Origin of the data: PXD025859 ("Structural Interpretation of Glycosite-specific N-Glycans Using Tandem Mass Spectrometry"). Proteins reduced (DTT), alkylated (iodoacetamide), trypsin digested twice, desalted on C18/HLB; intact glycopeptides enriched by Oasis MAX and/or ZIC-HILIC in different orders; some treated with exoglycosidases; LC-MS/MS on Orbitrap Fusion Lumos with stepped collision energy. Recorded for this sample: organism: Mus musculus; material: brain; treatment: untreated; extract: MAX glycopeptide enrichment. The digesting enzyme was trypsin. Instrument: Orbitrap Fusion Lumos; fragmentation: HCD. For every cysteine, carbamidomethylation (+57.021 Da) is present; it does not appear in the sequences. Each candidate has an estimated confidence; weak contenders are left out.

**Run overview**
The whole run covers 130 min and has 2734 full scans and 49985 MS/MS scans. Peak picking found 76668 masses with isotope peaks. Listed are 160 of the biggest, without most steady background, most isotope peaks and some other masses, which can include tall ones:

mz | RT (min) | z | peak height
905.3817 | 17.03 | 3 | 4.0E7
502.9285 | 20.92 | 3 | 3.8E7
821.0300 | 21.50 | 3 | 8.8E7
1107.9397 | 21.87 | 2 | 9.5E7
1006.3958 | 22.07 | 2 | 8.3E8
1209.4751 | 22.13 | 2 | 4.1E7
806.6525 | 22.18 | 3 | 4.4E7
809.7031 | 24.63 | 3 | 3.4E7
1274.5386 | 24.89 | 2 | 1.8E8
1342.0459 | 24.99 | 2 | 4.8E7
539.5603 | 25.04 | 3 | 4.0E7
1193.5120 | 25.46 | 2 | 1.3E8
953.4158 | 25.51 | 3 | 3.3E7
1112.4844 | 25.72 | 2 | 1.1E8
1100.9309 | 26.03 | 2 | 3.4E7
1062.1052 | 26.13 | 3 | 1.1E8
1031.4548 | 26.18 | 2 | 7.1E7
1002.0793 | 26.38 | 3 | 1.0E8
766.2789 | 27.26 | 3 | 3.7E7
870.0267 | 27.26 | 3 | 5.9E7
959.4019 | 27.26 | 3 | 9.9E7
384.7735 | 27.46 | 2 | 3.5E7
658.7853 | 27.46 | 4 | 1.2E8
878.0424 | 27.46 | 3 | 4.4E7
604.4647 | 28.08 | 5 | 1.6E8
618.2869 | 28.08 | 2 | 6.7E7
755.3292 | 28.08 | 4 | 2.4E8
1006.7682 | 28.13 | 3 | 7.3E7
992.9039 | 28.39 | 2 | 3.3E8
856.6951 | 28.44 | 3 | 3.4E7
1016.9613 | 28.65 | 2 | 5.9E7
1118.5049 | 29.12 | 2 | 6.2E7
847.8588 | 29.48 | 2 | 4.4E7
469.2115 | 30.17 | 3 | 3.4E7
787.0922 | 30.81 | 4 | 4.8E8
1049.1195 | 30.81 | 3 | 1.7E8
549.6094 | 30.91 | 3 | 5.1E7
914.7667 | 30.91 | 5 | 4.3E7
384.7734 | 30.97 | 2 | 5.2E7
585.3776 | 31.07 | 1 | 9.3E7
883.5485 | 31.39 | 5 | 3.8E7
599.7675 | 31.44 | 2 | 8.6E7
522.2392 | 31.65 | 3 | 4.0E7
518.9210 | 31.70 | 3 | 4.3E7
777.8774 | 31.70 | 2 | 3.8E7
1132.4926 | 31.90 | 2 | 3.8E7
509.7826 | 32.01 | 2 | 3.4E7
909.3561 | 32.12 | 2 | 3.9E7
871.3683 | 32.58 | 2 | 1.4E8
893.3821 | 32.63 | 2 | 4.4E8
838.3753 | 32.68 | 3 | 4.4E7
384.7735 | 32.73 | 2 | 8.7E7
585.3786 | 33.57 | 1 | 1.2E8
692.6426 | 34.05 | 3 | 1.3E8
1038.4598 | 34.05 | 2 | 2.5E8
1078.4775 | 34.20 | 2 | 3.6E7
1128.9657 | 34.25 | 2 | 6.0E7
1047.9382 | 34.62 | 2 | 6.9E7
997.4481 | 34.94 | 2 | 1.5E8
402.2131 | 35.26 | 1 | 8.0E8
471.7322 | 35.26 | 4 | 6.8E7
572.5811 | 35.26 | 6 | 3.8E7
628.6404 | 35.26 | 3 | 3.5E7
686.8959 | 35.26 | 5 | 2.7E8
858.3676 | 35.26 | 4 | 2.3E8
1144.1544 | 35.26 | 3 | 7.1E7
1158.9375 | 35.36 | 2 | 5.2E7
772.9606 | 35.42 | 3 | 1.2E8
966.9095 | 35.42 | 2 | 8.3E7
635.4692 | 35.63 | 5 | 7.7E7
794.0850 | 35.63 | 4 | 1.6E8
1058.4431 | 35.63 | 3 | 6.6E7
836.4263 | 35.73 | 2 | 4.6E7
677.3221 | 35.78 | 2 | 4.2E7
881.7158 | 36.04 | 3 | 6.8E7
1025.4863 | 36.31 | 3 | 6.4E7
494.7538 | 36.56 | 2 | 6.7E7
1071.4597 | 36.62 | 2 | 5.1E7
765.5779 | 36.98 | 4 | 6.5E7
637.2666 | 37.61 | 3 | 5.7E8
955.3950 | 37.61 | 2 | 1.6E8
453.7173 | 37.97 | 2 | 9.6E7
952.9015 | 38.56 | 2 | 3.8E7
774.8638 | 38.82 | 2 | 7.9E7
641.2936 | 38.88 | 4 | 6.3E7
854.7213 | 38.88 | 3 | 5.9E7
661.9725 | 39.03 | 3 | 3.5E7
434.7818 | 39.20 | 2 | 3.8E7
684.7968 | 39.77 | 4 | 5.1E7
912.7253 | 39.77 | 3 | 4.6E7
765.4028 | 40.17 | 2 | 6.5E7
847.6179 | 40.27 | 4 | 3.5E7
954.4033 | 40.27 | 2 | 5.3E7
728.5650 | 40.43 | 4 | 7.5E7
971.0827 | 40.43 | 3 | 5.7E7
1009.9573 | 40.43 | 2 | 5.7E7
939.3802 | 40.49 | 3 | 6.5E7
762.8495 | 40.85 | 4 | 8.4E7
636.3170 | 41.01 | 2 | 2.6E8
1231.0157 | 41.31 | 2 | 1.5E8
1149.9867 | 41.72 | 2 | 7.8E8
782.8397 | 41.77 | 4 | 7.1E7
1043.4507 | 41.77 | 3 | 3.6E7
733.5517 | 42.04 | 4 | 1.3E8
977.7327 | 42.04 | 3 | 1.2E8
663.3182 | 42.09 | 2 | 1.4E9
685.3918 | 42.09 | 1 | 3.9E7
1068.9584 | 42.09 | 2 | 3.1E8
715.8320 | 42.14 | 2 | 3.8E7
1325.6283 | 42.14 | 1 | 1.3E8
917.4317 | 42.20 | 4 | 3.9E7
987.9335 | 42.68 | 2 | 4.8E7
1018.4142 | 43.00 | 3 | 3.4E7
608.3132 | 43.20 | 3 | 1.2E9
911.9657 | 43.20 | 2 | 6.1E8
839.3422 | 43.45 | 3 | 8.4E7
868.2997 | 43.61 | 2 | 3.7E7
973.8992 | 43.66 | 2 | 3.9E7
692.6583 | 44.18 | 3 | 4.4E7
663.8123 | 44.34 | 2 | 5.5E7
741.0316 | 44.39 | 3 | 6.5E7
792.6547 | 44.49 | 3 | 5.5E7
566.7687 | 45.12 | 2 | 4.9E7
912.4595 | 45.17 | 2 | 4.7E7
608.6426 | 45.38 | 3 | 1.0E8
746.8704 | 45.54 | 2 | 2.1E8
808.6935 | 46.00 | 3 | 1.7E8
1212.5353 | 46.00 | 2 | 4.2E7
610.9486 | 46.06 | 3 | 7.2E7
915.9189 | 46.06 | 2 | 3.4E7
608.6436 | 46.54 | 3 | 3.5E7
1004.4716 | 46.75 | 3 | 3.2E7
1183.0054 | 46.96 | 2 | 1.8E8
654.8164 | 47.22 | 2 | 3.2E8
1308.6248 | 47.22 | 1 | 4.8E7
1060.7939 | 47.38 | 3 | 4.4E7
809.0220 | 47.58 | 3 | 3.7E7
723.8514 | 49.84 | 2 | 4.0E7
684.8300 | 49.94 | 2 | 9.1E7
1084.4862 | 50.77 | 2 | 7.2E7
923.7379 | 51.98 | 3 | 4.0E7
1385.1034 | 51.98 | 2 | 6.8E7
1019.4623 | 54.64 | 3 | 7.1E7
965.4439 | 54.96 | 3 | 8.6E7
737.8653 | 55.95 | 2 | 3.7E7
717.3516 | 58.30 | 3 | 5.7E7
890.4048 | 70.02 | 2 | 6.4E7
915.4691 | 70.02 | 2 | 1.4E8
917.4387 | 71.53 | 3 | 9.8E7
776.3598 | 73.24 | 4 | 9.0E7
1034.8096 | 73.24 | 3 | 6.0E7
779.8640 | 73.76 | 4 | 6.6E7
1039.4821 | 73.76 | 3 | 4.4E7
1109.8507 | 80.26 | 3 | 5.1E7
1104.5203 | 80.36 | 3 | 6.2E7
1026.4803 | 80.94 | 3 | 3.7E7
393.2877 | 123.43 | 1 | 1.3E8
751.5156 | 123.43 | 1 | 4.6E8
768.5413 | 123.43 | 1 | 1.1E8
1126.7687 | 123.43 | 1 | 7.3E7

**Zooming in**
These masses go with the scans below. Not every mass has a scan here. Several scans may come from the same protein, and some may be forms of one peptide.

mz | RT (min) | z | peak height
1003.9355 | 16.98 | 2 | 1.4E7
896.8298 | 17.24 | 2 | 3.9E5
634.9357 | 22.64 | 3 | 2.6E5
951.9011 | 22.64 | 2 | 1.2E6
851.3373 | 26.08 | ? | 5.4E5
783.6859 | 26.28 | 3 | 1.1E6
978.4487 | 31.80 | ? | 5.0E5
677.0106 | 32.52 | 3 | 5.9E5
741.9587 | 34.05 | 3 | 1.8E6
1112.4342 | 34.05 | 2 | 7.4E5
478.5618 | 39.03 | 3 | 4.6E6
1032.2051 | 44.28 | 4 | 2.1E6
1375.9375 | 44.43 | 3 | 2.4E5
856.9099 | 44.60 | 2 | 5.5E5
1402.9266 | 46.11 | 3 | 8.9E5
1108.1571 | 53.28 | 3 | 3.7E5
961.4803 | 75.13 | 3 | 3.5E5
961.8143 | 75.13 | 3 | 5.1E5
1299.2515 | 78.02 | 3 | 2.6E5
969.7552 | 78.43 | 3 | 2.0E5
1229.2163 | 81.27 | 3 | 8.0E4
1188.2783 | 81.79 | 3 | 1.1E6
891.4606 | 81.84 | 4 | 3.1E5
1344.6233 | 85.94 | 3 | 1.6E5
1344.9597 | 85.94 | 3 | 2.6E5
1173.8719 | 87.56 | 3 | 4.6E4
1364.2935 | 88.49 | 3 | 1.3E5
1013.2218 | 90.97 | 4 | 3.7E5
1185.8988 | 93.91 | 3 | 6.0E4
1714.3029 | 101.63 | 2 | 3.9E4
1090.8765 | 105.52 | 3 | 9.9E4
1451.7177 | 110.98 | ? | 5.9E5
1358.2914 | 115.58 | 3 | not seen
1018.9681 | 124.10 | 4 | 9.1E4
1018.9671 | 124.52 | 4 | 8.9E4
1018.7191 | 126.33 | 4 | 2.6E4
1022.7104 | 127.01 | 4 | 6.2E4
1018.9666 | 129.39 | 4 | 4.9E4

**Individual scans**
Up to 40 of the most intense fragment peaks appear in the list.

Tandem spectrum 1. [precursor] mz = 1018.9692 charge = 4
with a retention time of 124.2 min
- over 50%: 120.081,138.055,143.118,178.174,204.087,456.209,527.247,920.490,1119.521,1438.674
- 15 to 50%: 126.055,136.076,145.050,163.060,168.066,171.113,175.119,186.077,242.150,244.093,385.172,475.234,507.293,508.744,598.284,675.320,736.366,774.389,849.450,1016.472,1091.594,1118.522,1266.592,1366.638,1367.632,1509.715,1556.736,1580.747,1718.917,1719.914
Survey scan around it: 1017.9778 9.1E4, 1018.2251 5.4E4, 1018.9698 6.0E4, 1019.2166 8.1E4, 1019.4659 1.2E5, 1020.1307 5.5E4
Shortlist:
#1 ILGY[+79.9663]TEDQVVSCDFNSNSHSSTFDAGAGIALNDNFVK (prob. 15%)
#2 ILGYT[+79.9663]EDQVVSCDFNSNSHSSTFDAGAGIALNDNFVK (prob. 10%)
#3 ILGYTEDQVVS[+79.9663]CDFNSNSHSSTFDAGAGIALNDNFVK (prob. 10%)
#4 ILGYTEDQVVSCDFNS[+79.9663]NSHSSTFDAGAGIALNDNFVK (prob. 5%)
The fragments leave the site open.
From: Glyceraldehyde-3-phosphate dehydrogenase (Gapdh, P16858), if the peptide is right
Peak labels, assuming the first: immonium F 120.081, immonium Y 136.076, y4 507.293, y6 736.366, y7 849.450, y8 920.490

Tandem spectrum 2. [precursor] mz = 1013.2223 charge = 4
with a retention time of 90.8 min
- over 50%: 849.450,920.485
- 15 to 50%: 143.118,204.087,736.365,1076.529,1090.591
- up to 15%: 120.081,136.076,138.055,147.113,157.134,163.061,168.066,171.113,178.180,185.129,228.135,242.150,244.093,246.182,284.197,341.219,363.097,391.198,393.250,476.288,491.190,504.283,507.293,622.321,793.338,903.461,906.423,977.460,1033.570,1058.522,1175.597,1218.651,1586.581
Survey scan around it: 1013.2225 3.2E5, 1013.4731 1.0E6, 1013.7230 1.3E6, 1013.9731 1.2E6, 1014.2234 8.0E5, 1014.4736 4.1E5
Shortlist:
#1 GILGYTEDQVVSCDFNSNSHSSTFDAGAGIALNDNFVK (prob. 90%)
From: Glyceraldehyde-3-phosphate dehydrogenase (Gapdh, P16858)
Peak labels: immonium F 120.081, immonium Y 136.076, a2 143.118, y1 147.113, internal-IA-CO 157.134, b2 171.113, internal-IA 185.129, internal-QV 228.135, internal-AGI 242.150, internal-DQ 244.093, y2 246.182, b3 284.197, b4 341.219, internal-SCD 363.097, y3 393.250, a5 476.288, internal-NDNF 491.190, b5 504.283, y4 507.293, y5 622.321, y6 736.365, y7 849.450, y8-NH3 903.461, y8 920.485, b9 977.460, y9 1033.570, b10-H2O 1058.522, b10 1076.529, y10 1090.591, b11 1175.597, y12 1218.651

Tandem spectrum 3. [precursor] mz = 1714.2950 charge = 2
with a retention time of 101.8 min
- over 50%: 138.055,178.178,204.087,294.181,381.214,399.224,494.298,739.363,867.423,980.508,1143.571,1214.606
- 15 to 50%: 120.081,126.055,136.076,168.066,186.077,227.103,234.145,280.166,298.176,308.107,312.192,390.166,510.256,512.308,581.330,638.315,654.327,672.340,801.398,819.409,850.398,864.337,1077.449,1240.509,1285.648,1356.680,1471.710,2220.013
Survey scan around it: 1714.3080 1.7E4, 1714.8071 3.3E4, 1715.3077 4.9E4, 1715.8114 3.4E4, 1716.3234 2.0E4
Shortlist:
#1 SPLTICFPEYPGSNTYEDAAAYIQTQFESK (prob. 99%)
From: Guanine nucleotide-binding protein G(o) subunit alpha (Gnao1, P18872)
Peak labels: immonium F 120.081, immonium Y 136.076, internal-PE 227.103, y2 234.145, b3-H2O 280.166, internal-PLT-H2O 294.181, b3 298.176, internal-CF 308.107, internal-PLT 312.192, b4-H2O 381.214, internal-PEY 390.166, b4 399.224, b5-H2O 494.298, y4 510.256, b5 512.308, y5 638.315, b6-H2O 654.327, b6 672.340, y6 739.363, b7-H2O 801.398, b7 819.409, y7-NH3 850.398, y7 867.423, y8 980.508, y9 1143.571, y10 1214.606, y11 1285.648, y12 1356.680, y13 1471.710, y20 2220.013

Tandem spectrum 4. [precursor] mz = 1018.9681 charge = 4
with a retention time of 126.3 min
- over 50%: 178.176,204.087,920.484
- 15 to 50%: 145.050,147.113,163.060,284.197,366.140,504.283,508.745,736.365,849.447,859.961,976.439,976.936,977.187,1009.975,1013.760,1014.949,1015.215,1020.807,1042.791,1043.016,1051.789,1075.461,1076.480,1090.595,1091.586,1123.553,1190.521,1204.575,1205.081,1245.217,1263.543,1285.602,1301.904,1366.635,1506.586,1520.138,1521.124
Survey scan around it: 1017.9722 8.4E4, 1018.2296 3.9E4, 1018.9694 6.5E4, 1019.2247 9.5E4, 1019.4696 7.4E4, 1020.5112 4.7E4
Shortlist:
#1 ILGYTEDQVVS[+79.9663]CDFNSNSHSSTFDAGAGIALNDNFVK (prob. 10%)
#2 ILGYTEDQVVSCDFNS[+79.9663]NSHSSTFDAGAGIALNDNFVK (prob. 10%)
#3 ILGYTEDQVVSCDFNSNS[+79.9663]HSSTFDAGAGIALNDNFVK (prob. 10%)
#4 ILGYTEDQVVSCDFNSNSHS[+79.9663]STFDAGAGIALNDNFVK (prob. 10%)
The fragments leave the site open.
From: Glyceraldehyde-3-phosphate dehydrogenase (Gapdh, P16858), if the peptide is right
Peak labels, assuming the first: y1 147.113, b3 284.197, internal-VVS[+79.9663] 366.140, y6 736.365, y7 849.447, y8 920.484, y29+++ 1051.789, y10 1090.595

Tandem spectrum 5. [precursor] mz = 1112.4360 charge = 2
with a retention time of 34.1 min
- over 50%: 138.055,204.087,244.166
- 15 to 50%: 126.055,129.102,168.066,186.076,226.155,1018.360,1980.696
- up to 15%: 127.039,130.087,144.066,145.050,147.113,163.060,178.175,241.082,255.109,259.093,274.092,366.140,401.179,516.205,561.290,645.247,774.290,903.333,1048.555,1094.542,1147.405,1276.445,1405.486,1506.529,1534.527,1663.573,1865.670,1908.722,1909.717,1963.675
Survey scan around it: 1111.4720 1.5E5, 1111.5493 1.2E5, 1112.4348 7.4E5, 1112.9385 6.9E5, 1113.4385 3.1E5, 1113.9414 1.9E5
Shortlist:
#1 DREDEEEDEEEEETTDPK (prob. 99%)
From: 1-phosphatidylinositol 4,5-bisphosphate phosphodiesterase beta-3 (Plcb3, P51432)
Peak labels: y1-H2O 129.102, y1-NH3 130.087, y1 147.113, y2-H2O 226.155, internal-EE-H2O 241.082, y2 244.166, b2-NH3 255.109, internal-EE 259.093, b3 401.179, b4 516.205, y5 561.290, b5 645.247, b6 774.290, b7 903.333, b8 1018.360, b9 1147.405, b10 1276.445, b11 1405.486, a12 1506.529, b12 1534.527, b13 1663.573, b15 1865.670, b16-NH3 1963.675, b16 1980.696

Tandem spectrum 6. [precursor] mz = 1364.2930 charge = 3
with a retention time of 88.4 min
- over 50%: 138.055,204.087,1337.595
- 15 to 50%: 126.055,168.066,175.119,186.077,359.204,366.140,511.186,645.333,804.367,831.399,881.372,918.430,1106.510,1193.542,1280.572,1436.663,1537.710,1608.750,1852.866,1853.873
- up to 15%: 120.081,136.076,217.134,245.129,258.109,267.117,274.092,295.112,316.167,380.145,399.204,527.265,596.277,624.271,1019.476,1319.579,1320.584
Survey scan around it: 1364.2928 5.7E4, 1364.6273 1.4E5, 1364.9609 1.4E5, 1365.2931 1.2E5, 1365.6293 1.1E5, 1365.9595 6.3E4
Shortlist:
#1 MYTDIQEPMLNAAQEQFGGNPFATVGSSSTSGEGTQPSR (prob. 90%)
From: Ubiquilin-2 (Ubqln2, Q9QZM0)
Peak labels: immonium F 120.081, immonium Y 136.076, y1 175.119, internal-PF-CO 217.134, internal-PF 245.129, internal-QE 258.109, a2 267.117, b2 295.112, internal-PFA 316.167, y3 359.204, internal-YTD 380.145, b4 511.186, internal-PMLNA 527.265, a5 596.277, b5 624.271, y6 645.333, y8 831.399, b7 881.372, y9 918.430, y10 1019.476, y11 1106.510, y12 1193.542, y13 1280.572, b11-NH3 1319.579, b11-NH3 iso1 1320.584, y14 1337.595, y15 1436.663, y16 1537.710, y17 1608.750, y19 1852.866, y19 iso1 1853.873

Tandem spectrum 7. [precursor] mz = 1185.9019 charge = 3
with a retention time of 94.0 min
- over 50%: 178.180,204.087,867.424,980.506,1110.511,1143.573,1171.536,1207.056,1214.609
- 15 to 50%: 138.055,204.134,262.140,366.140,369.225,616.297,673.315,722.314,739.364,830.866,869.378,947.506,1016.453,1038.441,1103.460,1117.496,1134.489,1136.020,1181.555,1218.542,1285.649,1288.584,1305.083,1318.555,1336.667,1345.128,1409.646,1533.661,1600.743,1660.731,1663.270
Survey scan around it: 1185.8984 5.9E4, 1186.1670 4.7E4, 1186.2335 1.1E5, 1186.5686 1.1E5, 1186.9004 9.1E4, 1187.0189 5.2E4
Against scan 3, the neutral mass is about 128.11 Da heavier. The peaks in common include that scan's y6, y7, y8, y9, y10 and y11. Moved by the same mass: scan 3's b7 to 947.506 (b8 here).
Shortlist:
#1 KSPLTICFPEYPGSNTYEDAAAYIQTQFESK (prob. 90%)
From: Guanine nucleotide-binding protein G(o) subunit alpha (Gnao1, P18872)
Peak labels: y6 739.364, y7 867.424, b8 947.506, y8 980.506, y20++ 1110.511, b20++ 1136.020, y9 1143.573, b21++ 1171.536, b22++ 1207.056, y10 1214.609, y11 1285.649, b23++ 1288.584, y23++ 1305.083, b11 1336.667, b24++ 1345.128, y14 1600.743

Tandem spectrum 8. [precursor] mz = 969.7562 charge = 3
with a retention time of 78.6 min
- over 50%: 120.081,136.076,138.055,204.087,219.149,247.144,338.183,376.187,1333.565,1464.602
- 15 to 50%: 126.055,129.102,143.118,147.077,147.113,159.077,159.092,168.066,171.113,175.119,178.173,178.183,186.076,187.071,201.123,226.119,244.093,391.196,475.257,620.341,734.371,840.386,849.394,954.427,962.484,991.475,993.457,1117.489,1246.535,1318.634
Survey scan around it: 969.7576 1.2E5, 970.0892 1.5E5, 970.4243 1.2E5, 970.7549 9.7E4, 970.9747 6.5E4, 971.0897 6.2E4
Shortlist:
#1 GILGYTEDQVVSCDFNSNSHSSTFDAG (prob. 60%)
From: Glyceraldehyde-3-phosphate dehydrogenase (Gapdh, P16858), if the peptide is right
Peak labels: immonium F 120.081, immonium Y 136.076, a2 143.118, y2 147.077, b2 171.113, y3-H2O 244.093, b7 734.371, b8 849.394

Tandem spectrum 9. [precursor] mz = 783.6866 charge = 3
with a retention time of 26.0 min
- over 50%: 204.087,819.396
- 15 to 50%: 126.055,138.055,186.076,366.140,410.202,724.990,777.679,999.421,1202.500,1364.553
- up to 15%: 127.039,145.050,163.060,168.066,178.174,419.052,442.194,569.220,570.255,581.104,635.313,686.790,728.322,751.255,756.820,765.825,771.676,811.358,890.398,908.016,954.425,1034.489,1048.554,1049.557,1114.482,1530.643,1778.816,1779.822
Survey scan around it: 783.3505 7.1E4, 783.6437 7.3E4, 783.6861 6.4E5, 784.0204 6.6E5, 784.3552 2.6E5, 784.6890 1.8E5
Shortlist:
#1 ASPGEQGTGGGSQGGSGGTPSGTAGSSR (prob. 90%)
From: SNF-related serine/threonine-protein kinase (Snrk, Q8VDU5)
Peak labels: y9++ 410.202, b5 442.194, b6 570.255, y7 635.313, b8 728.322, precursor-H2O+++ 777.679, y20++ 811.358, y9 819.396, y22++ 890.398, y23++ 954.425, y12 1034.489, b13 1114.482, b19 1530.643

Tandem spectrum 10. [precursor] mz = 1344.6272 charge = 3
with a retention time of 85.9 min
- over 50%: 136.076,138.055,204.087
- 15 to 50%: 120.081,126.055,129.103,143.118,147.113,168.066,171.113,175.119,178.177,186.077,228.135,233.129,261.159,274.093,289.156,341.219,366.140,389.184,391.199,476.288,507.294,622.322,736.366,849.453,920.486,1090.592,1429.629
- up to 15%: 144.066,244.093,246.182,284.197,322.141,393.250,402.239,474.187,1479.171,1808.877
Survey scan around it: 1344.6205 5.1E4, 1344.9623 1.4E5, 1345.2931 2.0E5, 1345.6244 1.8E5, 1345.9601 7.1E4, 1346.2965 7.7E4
Shortlist: unidentified

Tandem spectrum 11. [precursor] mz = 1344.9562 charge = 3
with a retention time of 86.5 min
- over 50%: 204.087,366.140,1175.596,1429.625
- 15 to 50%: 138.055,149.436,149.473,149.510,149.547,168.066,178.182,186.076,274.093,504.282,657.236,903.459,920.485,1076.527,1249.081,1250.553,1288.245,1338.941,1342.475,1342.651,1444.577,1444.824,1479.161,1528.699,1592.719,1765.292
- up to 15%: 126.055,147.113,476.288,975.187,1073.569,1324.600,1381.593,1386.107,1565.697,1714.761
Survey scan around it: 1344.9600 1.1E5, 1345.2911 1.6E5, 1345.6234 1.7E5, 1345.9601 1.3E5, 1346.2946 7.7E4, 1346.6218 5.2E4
Shortlist:
#1 GILGYTEDQVVSCDFNSNSHSSTFDAGAGIALN[-17.0265]DNFVK (prob. 15%)
#2 GILGYTEDQVVSCDFNSNSHSSTFDAGAGIALNDN[-17.0265]FVK (prob. 15%)
The fragments leave the site open.
From: Glyceraldehyde-3-phosphate dehydrogenase (Gapdh, P16858), if the peptide is right
Peak labels, assuming the first: y1 147.113, a5 476.288, b5 504.282, y8 903.459, y10 1073.569, b10 1076.527, b11 1175.596, y35+++ 1250.553, y36+++ 1288.245, precursor-H2O+++ 1338.941, y26++ 1386.107, y27++ 1429.625, y28++ 1479.161, y29++ 1528.699, b30++ 1565.697, y30++ 1592.719, y32++ 1714.761, y33++ 1765.292

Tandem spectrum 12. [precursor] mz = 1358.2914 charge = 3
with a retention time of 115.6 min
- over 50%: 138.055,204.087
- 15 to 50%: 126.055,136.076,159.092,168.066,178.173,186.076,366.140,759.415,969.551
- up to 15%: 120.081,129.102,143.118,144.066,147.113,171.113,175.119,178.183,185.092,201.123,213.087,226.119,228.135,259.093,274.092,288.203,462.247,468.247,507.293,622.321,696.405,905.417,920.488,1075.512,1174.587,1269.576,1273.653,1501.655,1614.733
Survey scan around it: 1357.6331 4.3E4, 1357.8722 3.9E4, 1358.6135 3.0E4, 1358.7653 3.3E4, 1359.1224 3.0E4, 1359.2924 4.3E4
Shortlist:
#1 ILGYTEDQVVSCDFNSNSHSS[+79.9663]TFDAGAGIALNDNFVK (prob. 10%)
#2 ILGYTEDQVVS[+79.9663]CDFNSNSHSSTFDAGAGIALNDNFVK (prob. 10%)
#3 ILGYTEDQVVSCDFNSNS[+79.9663]HSSTFDAGAGIALNDNFVK (prob. 10%)
#4 ILGYTEDQVVSCDFNSNSHS[+79.9663]STFDAGAGIALNDNFVK (prob. 10%)
The fragments leave the site open.
From: Glyceraldehyde-3-phosphate dehydrogenase (Gapdh, P16858), if the peptide is right
Peak labels, assuming the first: immonium F 120.081, y1-H2O 129.102, immonium Y 136.076, y1 147.113, y4 507.293, y5 622.321, y8 920.488

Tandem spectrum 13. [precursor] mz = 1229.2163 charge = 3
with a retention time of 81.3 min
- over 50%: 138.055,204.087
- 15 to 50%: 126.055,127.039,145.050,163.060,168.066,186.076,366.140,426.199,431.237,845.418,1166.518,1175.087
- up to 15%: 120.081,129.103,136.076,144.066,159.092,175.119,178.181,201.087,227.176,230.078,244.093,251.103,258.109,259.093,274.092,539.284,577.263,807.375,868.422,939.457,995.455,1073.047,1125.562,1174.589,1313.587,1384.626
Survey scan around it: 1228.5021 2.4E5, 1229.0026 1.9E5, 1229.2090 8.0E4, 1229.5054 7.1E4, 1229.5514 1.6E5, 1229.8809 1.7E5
Shortlist:
#1 ILFWAQN[+1540.5285]FSVAYKDEWK (prob. 90%)
From: V-type proton ATPase subunit S1 (Atp6ap1, Q9R1Q9)
Peak labels: immonium F 120.081, y1-H2O 129.103, immonium Y 136.076, oxonium HexNAc fragment 138.055, oxonium HexNAc fragment 144.066, immonium W 159.092, oxonium HexNAc-2H2O 168.066, oxonium HexNAc-H2O 186.076, oxonium HexNAc 204.087, b2 227.176, oxonium HexHexNAc 366.140, y6-NH3++ 426.199, y4 577.263, y6 868.422, y7 939.457, Y0++ 1073.047, y9 1125.562, Y1++ 1174.589, Y1++ iso1 1175.087

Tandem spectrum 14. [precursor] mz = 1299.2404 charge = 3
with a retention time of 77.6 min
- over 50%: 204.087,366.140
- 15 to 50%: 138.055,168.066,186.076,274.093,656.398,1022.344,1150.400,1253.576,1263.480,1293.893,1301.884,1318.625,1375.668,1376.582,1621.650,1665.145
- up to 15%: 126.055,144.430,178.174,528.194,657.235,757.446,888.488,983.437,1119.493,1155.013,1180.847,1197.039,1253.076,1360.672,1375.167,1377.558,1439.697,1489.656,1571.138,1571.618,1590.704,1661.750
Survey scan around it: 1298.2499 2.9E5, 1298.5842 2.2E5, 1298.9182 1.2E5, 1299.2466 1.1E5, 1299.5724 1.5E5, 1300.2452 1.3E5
Shortlist:
#1 IDEPNTPYHNMIGDDEDAYSDSEGNEVMTPDILAK (prob. 60%)
From: Protein phosphatase inhibitor 2 (Ppp1r2, Q9DCL8), if the peptide is right
Peak labels: y6 656.398, y7 757.446, y8 888.488

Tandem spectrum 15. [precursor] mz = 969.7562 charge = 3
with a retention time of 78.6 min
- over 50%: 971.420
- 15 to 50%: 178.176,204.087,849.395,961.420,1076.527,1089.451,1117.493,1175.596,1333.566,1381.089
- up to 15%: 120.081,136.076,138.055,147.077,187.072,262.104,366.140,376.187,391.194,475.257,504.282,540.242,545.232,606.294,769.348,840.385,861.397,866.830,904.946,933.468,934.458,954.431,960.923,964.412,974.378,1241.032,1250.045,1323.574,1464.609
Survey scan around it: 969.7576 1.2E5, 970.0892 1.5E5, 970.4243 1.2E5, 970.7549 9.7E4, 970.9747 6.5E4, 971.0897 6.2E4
Relative to scan 2, the neutral mass is about 1142.61 Da lighter. The peaks in common include that scan's b5, b10 and b11.
Shortlist:
#1 GILGYTEDQVVSCDFNSNSHSSTFDAG (prob. 90%)
From: Glyceraldehyde-3-phosphate dehydrogenase (Gapdh, P16858)
Peak labels: immonium F 120.081, immonium Y 136.076, y2 147.077, y3 262.104, b5 504.282, b8 849.395, y16++ 866.830, b10 1076.527, b11 1175.596, b23-H2O++ 1241.032, b23++ 1250.045, b24++ 1323.574, b25++ 1381.089

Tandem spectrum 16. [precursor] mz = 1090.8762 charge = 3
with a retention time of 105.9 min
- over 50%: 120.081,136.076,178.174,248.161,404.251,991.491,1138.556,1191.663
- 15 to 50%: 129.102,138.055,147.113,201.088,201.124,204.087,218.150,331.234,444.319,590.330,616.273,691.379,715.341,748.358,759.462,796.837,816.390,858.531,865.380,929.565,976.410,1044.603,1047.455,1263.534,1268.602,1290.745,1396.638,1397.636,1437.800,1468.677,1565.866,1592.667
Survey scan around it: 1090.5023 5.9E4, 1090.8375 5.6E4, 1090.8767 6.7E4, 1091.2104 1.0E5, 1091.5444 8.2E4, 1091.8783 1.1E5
Shortlist:
#1 EVYSHVTCATDTNNIQFVFDAVTDVIIAK (prob. 99%)
From: a variant or close relative of Guanine nucleotide-binding protein G(o) subunit alpha (Gnao1, P18872)
Peak labels: immonium F 120.081, y1-H2O 129.102, immonium Y 136.076, y1 147.113, a2 201.124, y2 218.150, y3 331.234, y4 444.319, b5 616.273, b6 715.341, y7 759.462, b14++ 796.837, b7 816.390, y8 858.531, y9 929.565, y10 1044.603, b9 1047.455, y11 1191.663, b11 1263.534, y13 1437.800, y14 1565.866, b14 1592.667
Probable second peptide in the scan: SGTIFDNFLITNDEAYAEEFGNETWGVTK (3+), giving y2 248.161, y4 404.251, y5 590.330, y6 691.379, y9 991.491, y10 1138.556, y12 1396.638

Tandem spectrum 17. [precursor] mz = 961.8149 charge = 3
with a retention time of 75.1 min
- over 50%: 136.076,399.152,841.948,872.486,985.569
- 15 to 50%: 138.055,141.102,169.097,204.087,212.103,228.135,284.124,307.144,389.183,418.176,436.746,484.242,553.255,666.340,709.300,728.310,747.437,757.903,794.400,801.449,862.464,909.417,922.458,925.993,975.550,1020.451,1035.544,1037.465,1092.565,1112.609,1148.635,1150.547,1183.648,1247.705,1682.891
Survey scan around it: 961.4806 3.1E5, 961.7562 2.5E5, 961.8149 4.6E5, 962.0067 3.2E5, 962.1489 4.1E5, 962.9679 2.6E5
Shortlist:
#1 GMQVHIQQIGPGMVQQIQTVCIECK as its M+1 isotope (prob. 90%)
From: DnaJ homolog subfamily A member 4 (Dnaja4, Q9JMC3)
Peak labels: internal-GPG 212.103, y2 307.144, y3-H2O 418.176, b5 553.255, b6 666.340, y5 709.300, b7 794.400, y7 909.417, b8 922.458, y8-NH3 1020.451, b9 1035.544, b10 1092.565
Probable second peptide in the scan: KGSITSVQAIYVPADDLTDPAPATTFAHLDATTVLSR (4+), giving y7 747.437, b8 801.449, y8 862.464, b9 872.486, y9 975.550, b10 985.569, y10 1112.609, b11 1148.635, y11 1183.648, b12 1247.705

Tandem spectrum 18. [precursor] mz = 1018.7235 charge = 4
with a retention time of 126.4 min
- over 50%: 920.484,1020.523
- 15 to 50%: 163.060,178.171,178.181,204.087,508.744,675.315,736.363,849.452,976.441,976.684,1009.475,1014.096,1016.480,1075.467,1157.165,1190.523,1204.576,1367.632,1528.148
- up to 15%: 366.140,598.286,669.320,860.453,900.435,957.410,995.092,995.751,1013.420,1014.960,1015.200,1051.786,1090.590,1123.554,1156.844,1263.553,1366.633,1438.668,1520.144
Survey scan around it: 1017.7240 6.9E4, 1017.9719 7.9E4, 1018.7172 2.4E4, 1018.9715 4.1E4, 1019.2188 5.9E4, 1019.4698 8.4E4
Shortlist:
#1 GILGYTEDQVVSCDFNSNSHSSTFDAGAGIALNDNFVK plus a sodium ion in place of a proton (+21.982 Da), site not determined (prob. 40%)
From: Glyceraldehyde-3-phosphate dehydrogenase (Gapdh, P16858), if the peptide is right
Peak labels: y6 736.363, y7 849.452, y8 920.484, y10 1090.590, b22-H2O++ 1190.523, y35+++ 1263.553, b29++ 1520.144

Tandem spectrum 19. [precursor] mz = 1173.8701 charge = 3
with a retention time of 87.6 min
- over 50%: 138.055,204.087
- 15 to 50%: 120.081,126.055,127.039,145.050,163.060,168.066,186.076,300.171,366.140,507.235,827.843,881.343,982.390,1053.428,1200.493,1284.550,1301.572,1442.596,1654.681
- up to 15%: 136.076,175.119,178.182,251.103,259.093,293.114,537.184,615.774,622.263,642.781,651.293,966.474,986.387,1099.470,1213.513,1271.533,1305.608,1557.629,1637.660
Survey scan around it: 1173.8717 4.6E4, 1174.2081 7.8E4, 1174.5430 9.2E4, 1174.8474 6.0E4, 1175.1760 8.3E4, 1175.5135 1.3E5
Shortlist: no peptide assigned

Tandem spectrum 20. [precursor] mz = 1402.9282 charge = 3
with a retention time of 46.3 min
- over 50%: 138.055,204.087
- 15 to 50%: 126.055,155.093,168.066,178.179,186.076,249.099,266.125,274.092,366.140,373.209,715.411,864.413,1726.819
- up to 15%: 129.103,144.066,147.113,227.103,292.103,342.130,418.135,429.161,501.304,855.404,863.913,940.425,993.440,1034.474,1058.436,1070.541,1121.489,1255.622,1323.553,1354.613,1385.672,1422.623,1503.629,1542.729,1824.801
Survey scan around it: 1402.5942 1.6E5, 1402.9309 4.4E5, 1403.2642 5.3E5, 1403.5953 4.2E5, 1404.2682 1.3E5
Shortlist:
#1 HQPGQESTQQSDVTEDGESPEDPSGTEGQLS[+79.9663]EEEKPEK as its M+1 isotope (prob. 85%)
From: Seipin (Bscl2, Q9Z2E9)
Peak labels: y1-H2O 129.103, y1 147.113, b2-NH3 249.099, b2 266.125, internal-PED 342.130, y3 373.209, internal-SPED 429.161, y4 501.304, y16-H3PO4++ 863.913, y16-H3PO4++ iso1 864.413, b9 993.440, y19-H3PO4++ 1034.474, y9-H3PO4 1070.541, b10 1121.489, y11-H3PO4 1255.622, b12 1323.553, b13 1422.623, y14-H3PO4 1542.729, y16-H3PO4 1726.819, y16 1824.801

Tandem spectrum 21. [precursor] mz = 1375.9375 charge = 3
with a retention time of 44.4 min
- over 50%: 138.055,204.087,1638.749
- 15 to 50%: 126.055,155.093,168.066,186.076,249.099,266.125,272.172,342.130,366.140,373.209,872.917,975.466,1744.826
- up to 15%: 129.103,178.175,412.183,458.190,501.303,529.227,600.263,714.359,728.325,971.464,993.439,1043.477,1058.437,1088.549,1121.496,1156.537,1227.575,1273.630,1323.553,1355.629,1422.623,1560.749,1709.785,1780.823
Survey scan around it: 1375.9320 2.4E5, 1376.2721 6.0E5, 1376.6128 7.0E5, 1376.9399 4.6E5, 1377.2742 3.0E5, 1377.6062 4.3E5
Shortlist:
#1 HQPGQESTQQSDVTEDGESPEDPSGTEGQLSEEEKPEK (prob. 90%)
From: Seipin (Bscl2, Q9Z2E9)
Peak labels: y1-H2O 129.103, b2-NH3 249.099, b2 266.125, internal-PED 342.130, y3 373.209, internal-PGQE 412.183, y4 501.303, y16++ 872.917, y8 975.466, b9 993.439, y19++ 1043.477, y9 1088.549, b10 1121.496, y11 1273.630, b12 1323.553, b13 1422.623, y14 1560.749, y16 1744.826
Probable second peptide in the scan: DEAAAAAGGEGAAAPGEQAGGAGAEGAAGGEPR (2+), giving y2 272.172, b5 458.190, b6 529.227, b7 600.263, y8 714.359, y14 1156.537, y15 1227.575, y16 1355.629, y19 1638.749, y20 1709.785, y21 1780.823

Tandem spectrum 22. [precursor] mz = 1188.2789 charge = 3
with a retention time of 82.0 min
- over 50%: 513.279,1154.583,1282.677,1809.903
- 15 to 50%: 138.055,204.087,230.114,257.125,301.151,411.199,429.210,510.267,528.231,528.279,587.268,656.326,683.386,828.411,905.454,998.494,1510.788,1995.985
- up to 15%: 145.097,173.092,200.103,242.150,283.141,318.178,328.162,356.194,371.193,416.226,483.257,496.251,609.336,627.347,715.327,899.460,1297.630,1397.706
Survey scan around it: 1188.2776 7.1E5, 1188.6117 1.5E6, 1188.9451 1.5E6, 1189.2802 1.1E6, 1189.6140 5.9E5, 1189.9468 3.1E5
Shortlist:
#1 TAGAQVVLTDQELQLWPSDLDKPSASEGLPPGSR (prob. 90%)
From: 2',3'-cyclic-nucleotide 3'-phosphodiesterase (Cnp, P16330)
Peak labels: a2 145.097, b2 173.092, y4-NH3++ 200.103, b3 230.114, internal-LQ 242.150, internal-GAQ 257.125, b4-H2O 283.141, b4 301.151, internal-AGAQ 328.162, internal-GAQV 356.194, internal-QEL 371.193, b5-H2O 411.199, y4 416.226, b5 429.210, y5-NH3 496.251, b6-H2O 510.267, y5 513.279, internal-PSDLD 528.231, b6 528.279, b7-H2O 609.336, b7 627.347, internal-PSDLDK 656.326, y7 683.386, y9 899.460, y18++ 905.454, y19++ 998.494, y12 1154.583, y13 1282.677, y14 1397.706, y15 1510.788, y18 1809.903, y19 1995.985

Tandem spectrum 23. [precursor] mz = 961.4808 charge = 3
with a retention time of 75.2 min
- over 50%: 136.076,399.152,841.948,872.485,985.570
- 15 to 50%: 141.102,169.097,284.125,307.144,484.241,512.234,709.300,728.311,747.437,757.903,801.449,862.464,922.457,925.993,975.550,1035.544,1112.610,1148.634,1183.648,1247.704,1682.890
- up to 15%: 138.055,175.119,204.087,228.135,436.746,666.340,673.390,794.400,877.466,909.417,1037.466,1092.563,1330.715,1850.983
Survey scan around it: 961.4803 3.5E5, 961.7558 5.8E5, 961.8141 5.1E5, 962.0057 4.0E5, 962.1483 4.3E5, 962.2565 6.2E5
Shortlist:
#1 GMQVHIQQIGPGMVQQIQTVCIECK (prob. 90%)
From: DnaJ homolog subfamily A member 4 (Dnaja4, Q9JMC3)
Peak labels: y2 307.144, b6 666.340, y5 709.300, b7 794.400, y7 909.417, b8 922.457, b9 1035.544, b10 1092.563
Probable second peptide in the scan: KGSITSVQAIYVPADDLTDPAPATTFAHLDATTVLSR (4+), giving y1 175.119, b7 673.390, y7 747.437, b8 801.449, y8 862.464, b9 872.485, y9 975.550, b10 985.570, y10 1112.610, b11 1148.634, y11 1183.648, b12 1247.704, y12 1330.715

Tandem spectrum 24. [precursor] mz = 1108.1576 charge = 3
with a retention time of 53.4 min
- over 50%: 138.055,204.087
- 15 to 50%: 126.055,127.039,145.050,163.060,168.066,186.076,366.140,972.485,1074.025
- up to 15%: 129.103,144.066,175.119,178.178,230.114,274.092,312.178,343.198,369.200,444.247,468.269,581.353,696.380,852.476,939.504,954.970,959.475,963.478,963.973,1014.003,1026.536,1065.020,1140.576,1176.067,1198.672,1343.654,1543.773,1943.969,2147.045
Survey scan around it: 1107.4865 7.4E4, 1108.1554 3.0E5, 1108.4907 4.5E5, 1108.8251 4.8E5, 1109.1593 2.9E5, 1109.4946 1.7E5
Shortlist:
#1 TQLTCSLNSSGVDIVGHR with an N-glycan of about 1378 Da, composition not settled (prob. 90%)
From: Basigin (Bsg, P18572)
Peak labels: oxonium HexNAc fragment 138.055, oxonium HexNAc fragment 144.066, oxonium HexNAc-2H2O 168.066, y1 175.119, oxonium HexNAc-H2O 186.076, oxonium HexNAc 204.087, b2 230.114, y2 312.178, b3 343.198, oxonium HexHexNAc 366.140, y3 369.200, b4 444.247, y4 468.269, y5 581.353, y6 696.380, y8 852.476, y9 939.504, Y0++ 972.485, y10 1026.536, Y1++ 1074.025, y11 1140.576, Y0 1943.969, Y1 2147.045

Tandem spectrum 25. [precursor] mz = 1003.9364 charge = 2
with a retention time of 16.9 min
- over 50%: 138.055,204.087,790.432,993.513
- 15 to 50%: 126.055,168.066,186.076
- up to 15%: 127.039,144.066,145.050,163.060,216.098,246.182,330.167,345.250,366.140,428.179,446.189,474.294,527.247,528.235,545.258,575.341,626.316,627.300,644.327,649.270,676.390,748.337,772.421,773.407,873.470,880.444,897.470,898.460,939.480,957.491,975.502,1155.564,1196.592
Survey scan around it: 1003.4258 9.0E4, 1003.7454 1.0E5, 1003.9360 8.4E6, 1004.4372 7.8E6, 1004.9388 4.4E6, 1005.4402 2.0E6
Shortlist:
#1 N[+1216.4229]TTEVVK (prob. 90%)
From: Gamma-aminobutyric acid receptor subunit gamma-2 (Gabrg2, P22723)
Peak labels: oxonium HexNAc fragment 138.055, oxonium HexNAc fragment 144.066, oxonium HexNAc-2H2O 168.066, oxonium HexNAc-H2O 186.076, oxonium HexNAc 204.087, b2 216.098, y2 246.182, internal-TEV 330.167, y3 345.250, oxonium HexHexNAc 366.140, b4-H2O 428.179, b4 446.189, y4 474.294, b5-H2O 527.247, b5-NH3 528.235, b5 545.258, y5 575.341, b6-H2O 626.316, b6-NH3 627.300, b6 644.327, y6 676.390, Y0 790.432, Y1 993.513, Y2 1196.592

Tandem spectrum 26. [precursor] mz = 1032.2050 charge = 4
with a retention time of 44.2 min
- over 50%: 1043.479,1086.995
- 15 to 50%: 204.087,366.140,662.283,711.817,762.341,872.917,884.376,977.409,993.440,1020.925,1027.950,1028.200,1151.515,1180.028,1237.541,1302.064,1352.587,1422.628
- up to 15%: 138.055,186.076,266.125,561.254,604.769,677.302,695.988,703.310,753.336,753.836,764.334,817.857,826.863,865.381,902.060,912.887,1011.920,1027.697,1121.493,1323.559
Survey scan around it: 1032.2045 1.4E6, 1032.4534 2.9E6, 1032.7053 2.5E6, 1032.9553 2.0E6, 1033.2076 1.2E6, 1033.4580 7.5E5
Same neutral mass as scan 21, in a different charge state and at about the same time. The peaks in common include that scan's b2, b9, b10, b12, b13, y16++ and y19++.
Shortlist:
#1 HQPGQESTQQSDVTEDGESPEDPSGTEGQLSEEEKPEK (prob. 90%)
From: Seipin (Bscl2, Q9Z2E9)
Peak labels: b2 266.125, b10++ 561.254, b11++ 604.769, b12++ 662.283, b6 677.302, y19+++ 695.988, b13-NH3++ 703.310, b13++ 711.817, b14-H2O++ 753.336, b14-H2O++ iso1 753.836, b14++ 762.341, b7 764.334, b15-H2O++ 817.857, b15++ 826.863, b8 865.381, y16++ 872.917, b16++ 884.376, y25+++ 902.060, b17++ 912.887, b18++ 977.409, b9 993.440, b19-H2O++ 1011.920, b19++ 1020.925, precursor-H2O++++ 1027.697, precursor-NH3++++ 1027.950, precursor-NH3++++ iso1 1028.200, y19++ 1043.479, y20++ 1086.995, b10 1121.493, y21++ 1151.515, y22++ 1180.028, y23++ 1237.541, y24++ 1302.064, b12 1323.559, y25++ 1352.587, b13 1422.628

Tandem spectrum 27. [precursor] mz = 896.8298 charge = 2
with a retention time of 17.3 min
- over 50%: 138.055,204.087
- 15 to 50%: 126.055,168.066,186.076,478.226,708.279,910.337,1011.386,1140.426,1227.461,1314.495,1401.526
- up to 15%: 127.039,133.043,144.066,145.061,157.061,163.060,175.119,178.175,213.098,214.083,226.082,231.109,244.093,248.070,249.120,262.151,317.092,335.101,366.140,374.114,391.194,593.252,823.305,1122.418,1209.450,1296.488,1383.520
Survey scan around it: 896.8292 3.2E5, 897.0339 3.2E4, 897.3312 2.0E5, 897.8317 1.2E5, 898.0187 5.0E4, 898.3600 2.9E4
Shortlist:
#1 GSSCSSSETSDDDSESR (prob. 99%)
From: SNF-related serine/threonine-protein kinase (Snrk, Q8VDU5)
Peak labels: immonium C(cam) 133.043, b2 145.061, y1 175.119, b3-H2O 214.083, y2 262.151, internal-SSC-H2O 317.092, internal-SSC 335.101, b4-H2O 374.114, y3 391.194, y4 478.226, y5 593.252, y6 708.279, y7 823.305, y8 910.337, y9 1011.386, y10-H2O 1122.418, y10 1140.426, y11-H2O 1209.450, y11 1227.461, y12-H2O 1296.488, y12 1314.495, y13-H2O 1383.520, y13 1401.526

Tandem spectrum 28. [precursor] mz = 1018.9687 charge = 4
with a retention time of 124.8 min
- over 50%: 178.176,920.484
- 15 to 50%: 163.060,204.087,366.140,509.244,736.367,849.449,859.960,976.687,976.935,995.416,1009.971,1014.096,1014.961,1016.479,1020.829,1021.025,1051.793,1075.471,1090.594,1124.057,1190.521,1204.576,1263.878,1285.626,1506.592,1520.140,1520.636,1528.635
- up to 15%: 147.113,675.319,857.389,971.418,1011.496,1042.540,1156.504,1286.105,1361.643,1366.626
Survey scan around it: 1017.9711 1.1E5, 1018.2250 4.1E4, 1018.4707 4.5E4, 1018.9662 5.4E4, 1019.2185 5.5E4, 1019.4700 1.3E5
Shortlist:
#1 ILGYTEDQVVS[+79.9663]CDFNSNSHSSTFDAGAGIALNDNFVK (prob. 10%)
#2 ILGYTEDQVVSCDFNS[+79.9663]NSHSSTFDAGAGIALNDNFVK (prob. 10%)
#3 ILGYTEDQVVSCDFNSNS[+79.9663]HSSTFDAGAGIALNDNFVK (prob. 10%)
#4 ILGYTEDQVVSCDFNSNSHS[+79.9663]STFDAGAGIALNDNFVK (prob. 10%)
The fragments leave the site open.
From: Glyceraldehyde-3-phosphate dehydrogenase (Gapdh, P16858), if the peptide is right
Peak labels, assuming the first: y1 147.113, y6 736.367, y7 849.449, y8 920.484, y29+++ 1051.793, y10 1090.594, y34+++ 1263.878, b28++ 1520.636

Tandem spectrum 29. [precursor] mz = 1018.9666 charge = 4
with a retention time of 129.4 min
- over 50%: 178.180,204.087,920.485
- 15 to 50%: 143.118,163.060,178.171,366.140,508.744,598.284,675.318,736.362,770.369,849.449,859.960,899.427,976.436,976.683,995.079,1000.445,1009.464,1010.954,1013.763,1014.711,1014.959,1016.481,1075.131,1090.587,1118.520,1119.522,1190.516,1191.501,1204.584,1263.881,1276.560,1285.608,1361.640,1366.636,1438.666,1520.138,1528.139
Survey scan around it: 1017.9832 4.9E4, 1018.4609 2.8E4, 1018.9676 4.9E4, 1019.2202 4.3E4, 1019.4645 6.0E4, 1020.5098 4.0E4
Shortlist:
#1 ILGYTEDQVVS[+79.9663]CDFNSNSHSSTFDAGAGIALNDNFVK (prob. 10%)
#2 ILGYT[+79.9663]EDQVVSCDFNSNSHSSTFDAGAGIALNDNFVK (prob. 10%)
#3 ILGYTEDQVVSCDFNS[+79.9663]NSHSSTFDAGAGIALNDNFVK (prob. 5%)
#4 ILGYTEDQVVSCDFNSNS[+79.9663]HSSTFDAGAGIALNDNFVK (prob. 5%)
The fragments leave the site open.
From: Glyceraldehyde-3-phosphate dehydrogenase (Gapdh, P16858), if the peptide is right
Peak labels, assuming the first: internal-VVS[+79.9663] 366.140, y6 736.362, y7 849.449, y8 920.485, precursor-NH3++++ 1014.711, precursor-NH3++++ iso1 1014.959, y10 1090.587, y34+++ 1263.881

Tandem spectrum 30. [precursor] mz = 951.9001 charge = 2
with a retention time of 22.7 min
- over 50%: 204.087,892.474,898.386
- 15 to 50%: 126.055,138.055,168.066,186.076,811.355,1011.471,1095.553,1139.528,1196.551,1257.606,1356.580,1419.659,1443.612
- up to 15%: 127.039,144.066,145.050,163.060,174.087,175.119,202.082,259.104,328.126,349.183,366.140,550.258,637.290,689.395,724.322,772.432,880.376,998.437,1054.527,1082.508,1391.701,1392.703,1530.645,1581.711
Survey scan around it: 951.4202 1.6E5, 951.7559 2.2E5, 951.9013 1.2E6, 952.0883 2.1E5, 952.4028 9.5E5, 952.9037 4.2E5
Shortlist:
#1 NSGNSSCGGAISSSSSNSSR (prob. 99%)
From: Oxysterol-binding protein (Osbpl11, G5E8A0)
Peak labels: a2 174.087, y1 175.119, b2 202.082, b3 259.104, y3 349.183, y5 550.258, y6 637.290, y7 724.322, y8 811.355, y9-H2O 880.376, y9 898.386, y10 1011.471, y11 1082.508, y12 1139.528, y13 1196.551, y14 1356.580, y15 1443.612, y16 1530.645

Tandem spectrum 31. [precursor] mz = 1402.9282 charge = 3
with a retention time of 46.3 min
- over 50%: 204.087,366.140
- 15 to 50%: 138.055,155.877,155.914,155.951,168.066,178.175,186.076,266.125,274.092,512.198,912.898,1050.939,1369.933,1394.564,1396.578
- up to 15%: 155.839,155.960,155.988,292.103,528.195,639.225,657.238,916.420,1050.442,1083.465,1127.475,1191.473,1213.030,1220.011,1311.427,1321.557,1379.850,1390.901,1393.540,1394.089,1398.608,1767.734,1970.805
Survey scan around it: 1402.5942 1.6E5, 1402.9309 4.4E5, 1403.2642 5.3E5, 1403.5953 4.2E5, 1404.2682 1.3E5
Shortlist:
#1 HQPGQESTQQSDVTEDGESPEDPSGTEGQLS[+79.9663]EEEKPEK as its M+1 isotope (prob. 35%)
#2 HQPGQESTQQSDVTEDGESPEDPSGT[+79.9663]EGQLSEEEKPEK as its M+1 isotope (prob. 10%)
#3 HQPGQESTQQSDVTEDGESPEDPS[+79.9663]GTEGQLSEEEKPEK as its M+1 isotope (prob. 10%)
The fragments leave the site open.
From: Seipin (Bscl2, Q9Z2E9), if the peptide is right
Peak labels, assuming the first: b2 266.125, b17++ 912.898, y19++ 1083.465, b22++ 1191.473, y22++ 1220.011, precursor-H3PO4+++ 1369.933, precursor-H2O+++ 1396.578, b16 1767.734, y36++ 1970.805

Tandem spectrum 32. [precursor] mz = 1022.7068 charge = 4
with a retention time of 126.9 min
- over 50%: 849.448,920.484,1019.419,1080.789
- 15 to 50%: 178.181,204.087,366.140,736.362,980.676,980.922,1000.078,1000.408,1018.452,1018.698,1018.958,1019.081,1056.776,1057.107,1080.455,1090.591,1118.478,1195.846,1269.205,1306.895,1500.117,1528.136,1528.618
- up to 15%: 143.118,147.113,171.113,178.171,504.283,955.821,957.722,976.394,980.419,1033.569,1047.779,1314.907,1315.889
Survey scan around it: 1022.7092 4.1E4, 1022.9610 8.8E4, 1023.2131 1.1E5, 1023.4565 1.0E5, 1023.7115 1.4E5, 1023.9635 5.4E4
Shortlist:
#1 GILGYTEDQVVSCDFNSNSHSSTFDAGAGIALNDNFVK + a calcium ion in place of two protons (+37.947 Da) (site open) (prob. 40%)
From: Glyceraldehyde-3-phosphate dehydrogenase (Gapdh, P16858), if the peptide is right
Peak labels: a2 143.118, y1 147.113, b2 171.113, b5 504.283, y6 736.362, y7 849.448, y8 920.484, precursor-NH3++++ 1018.452, precursor-NH3++++ iso1 1018.698, precursor-NH3++++ iso2 1018.958, y9 1033.569, y10 1090.591

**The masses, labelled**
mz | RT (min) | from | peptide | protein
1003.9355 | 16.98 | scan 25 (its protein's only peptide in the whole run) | N[+1216.4229]TTEVVK | Gabrg2 (rests on one peptide)
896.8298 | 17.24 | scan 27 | GSSCSSSETSDDDSESR | Snrk
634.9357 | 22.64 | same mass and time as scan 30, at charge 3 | NSGNSSCGGAISSSSSNSSR | Osbpl11
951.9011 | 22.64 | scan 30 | NSGNSSCGGAISSSSSNSSR | Osbpl11
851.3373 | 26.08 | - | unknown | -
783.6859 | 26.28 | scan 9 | ASPGEQGTGGGSQGGSGGTPSGTAGSSR | Snrk
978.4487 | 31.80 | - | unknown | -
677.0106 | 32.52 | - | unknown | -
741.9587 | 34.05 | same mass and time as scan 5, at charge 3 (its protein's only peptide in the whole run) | DREDEEEDEEEEETTDPK | Plcb3 (rests on one peptide)
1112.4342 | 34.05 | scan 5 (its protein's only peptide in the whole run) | DREDEEEDEEEEETTDPK | Plcb3 (rests on one peptide)
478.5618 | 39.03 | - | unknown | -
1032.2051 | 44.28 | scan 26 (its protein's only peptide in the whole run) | HQPGQESTQQSDVTEDGESPEDPSGTEGQLSEEEKPEK | Bscl2 (rests on one peptide)
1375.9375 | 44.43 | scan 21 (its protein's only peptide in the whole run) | HQPGQESTQQSDVTEDGESPEDPSGTEGQLSEEEKPEK | Bscl2 (rests on one peptide)
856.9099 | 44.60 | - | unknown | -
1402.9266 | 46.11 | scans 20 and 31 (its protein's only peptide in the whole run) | HQPGQESTQQSDVTEDGESPEDPSGTEGQLS[+79.9663]EEEKPEK as its M+1 isotope | Bscl2 (rests on one peptide)
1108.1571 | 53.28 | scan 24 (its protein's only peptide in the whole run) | TQLTCSLNSSGVDIVGHR with an N-glycan of about 1378 Da, composition not settled | Bsg (rests on one peptide)
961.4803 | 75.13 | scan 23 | GMQVHIQQIGPGMVQQIQTVCIECK | Dnaja4
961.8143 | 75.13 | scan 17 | GMQVHIQQIGPGMVQQIQTVCIECK as its M+1 isotope | Dnaja4
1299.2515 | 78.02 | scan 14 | IDEPNTPYHNMIGDDEDAYSDSEGNEVMTPDILAK (uncertain) | Ppp1r2, if the peptide is right
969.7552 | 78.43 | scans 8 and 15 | GILGYTEDQVVSCDFNSNSHSSTFDAG | Gapdh
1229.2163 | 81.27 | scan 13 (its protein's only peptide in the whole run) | ILFWAQN[+1540.5285]FSVAYKDEWK | Atp6ap1 (rests on one peptide)
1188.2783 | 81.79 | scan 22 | TAGAQVVLTDQELQLWPSDLDKPSASEGLPPGSR | Cnp
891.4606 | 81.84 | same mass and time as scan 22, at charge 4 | TAGAQVVLTDQELQLWPSDLDKPSASEGLPPGSR | Cnp
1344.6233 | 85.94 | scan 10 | unknown | -
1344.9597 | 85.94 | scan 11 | GILGYTEDQVVSCDFNSNSHSSTFDAGAGIALN[-17.0265]DNFVK (only a guess) | Gapdh, if the peptide is right
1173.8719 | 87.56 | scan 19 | unknown | -
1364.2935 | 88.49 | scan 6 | MYTDIQEPMLNAAQEQFGGNPFATVGSSSTSGEGTQPSR | Ubqln2
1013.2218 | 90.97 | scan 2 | GILGYTEDQVVSCDFNSNSHSSTFDAGAGIALNDNFVK | Gapdh
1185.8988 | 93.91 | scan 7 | KSPLTICFPEYPGSNTYEDAAAYIQTQFESK | Gnao1
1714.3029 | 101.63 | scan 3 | SPLTICFPEYPGSNTYEDAAAYIQTQFESK | Gnao1
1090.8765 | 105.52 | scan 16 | EVYSHVTCATDTNNIQFVFDAVTDVIIAK | a variant or close relative of Gnao1
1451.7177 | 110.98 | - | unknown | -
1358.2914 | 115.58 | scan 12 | ILGYTEDQVVSCDFNSNSHSS[+79.9663]TFDAGAGIALNDNFVK (only a guess) | Gapdh, if the peptide is right
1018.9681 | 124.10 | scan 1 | ILGY[+79.9663]TEDQVVSCDFNSNSHSSTFDAGAGIALNDNFVK (only a guess) | Gapdh, if the peptide is right
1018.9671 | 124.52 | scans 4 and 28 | ILGYTEDQVVS[+79.9663]CDFNSNSHSSTFDAGAGIALNDNFVK (only a guess) | Gapdh, if the peptide is right
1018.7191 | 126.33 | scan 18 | GILGYTEDQVVSCDFNSNSHSSTFDAGAGIALNDNFVK with a sodium ion in place of a proton (+21.982 Da) (unlocalised) (only a guess) | Gapdh, if the peptide is right
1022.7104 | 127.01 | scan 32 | GILGYTEDQVVSCDFNSNSHSSTFDAGAGIALNDNFVK plus a calcium ion in place of two protons (+37.947 Da), site not determined (only a guess) | Gapdh, if the peptide is right
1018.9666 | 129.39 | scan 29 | ILGYTEDQVVS[+79.9663]CDFNSNSHSSTFDAGAGIALNDNFVK (only a guess) | Gapdh, if the peptide is right

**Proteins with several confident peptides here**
- Scans 2 and 15: 2 peptides of Glyceraldehyde-3-phosphate dehydrogenase (Gapdh, P16858). These scans cover residues 270-307 of its 333 residues. Scans 1, 4, 8, 11, 12, 18, 28, 29 and 32 may belong here too.
- Scans 3, 7 and 16: 3 peptides of Guanine nucleotide-binding protein G(o) subunit alpha (Gnao1, P18872) or of its close relatives.
- Scans 9 and 27: 2 peptides of SNF-related serine/threonine-protein kinase (Snrk, Q8VDU5). These scans cover residues 535-551 and 595-622 of its 748 residues.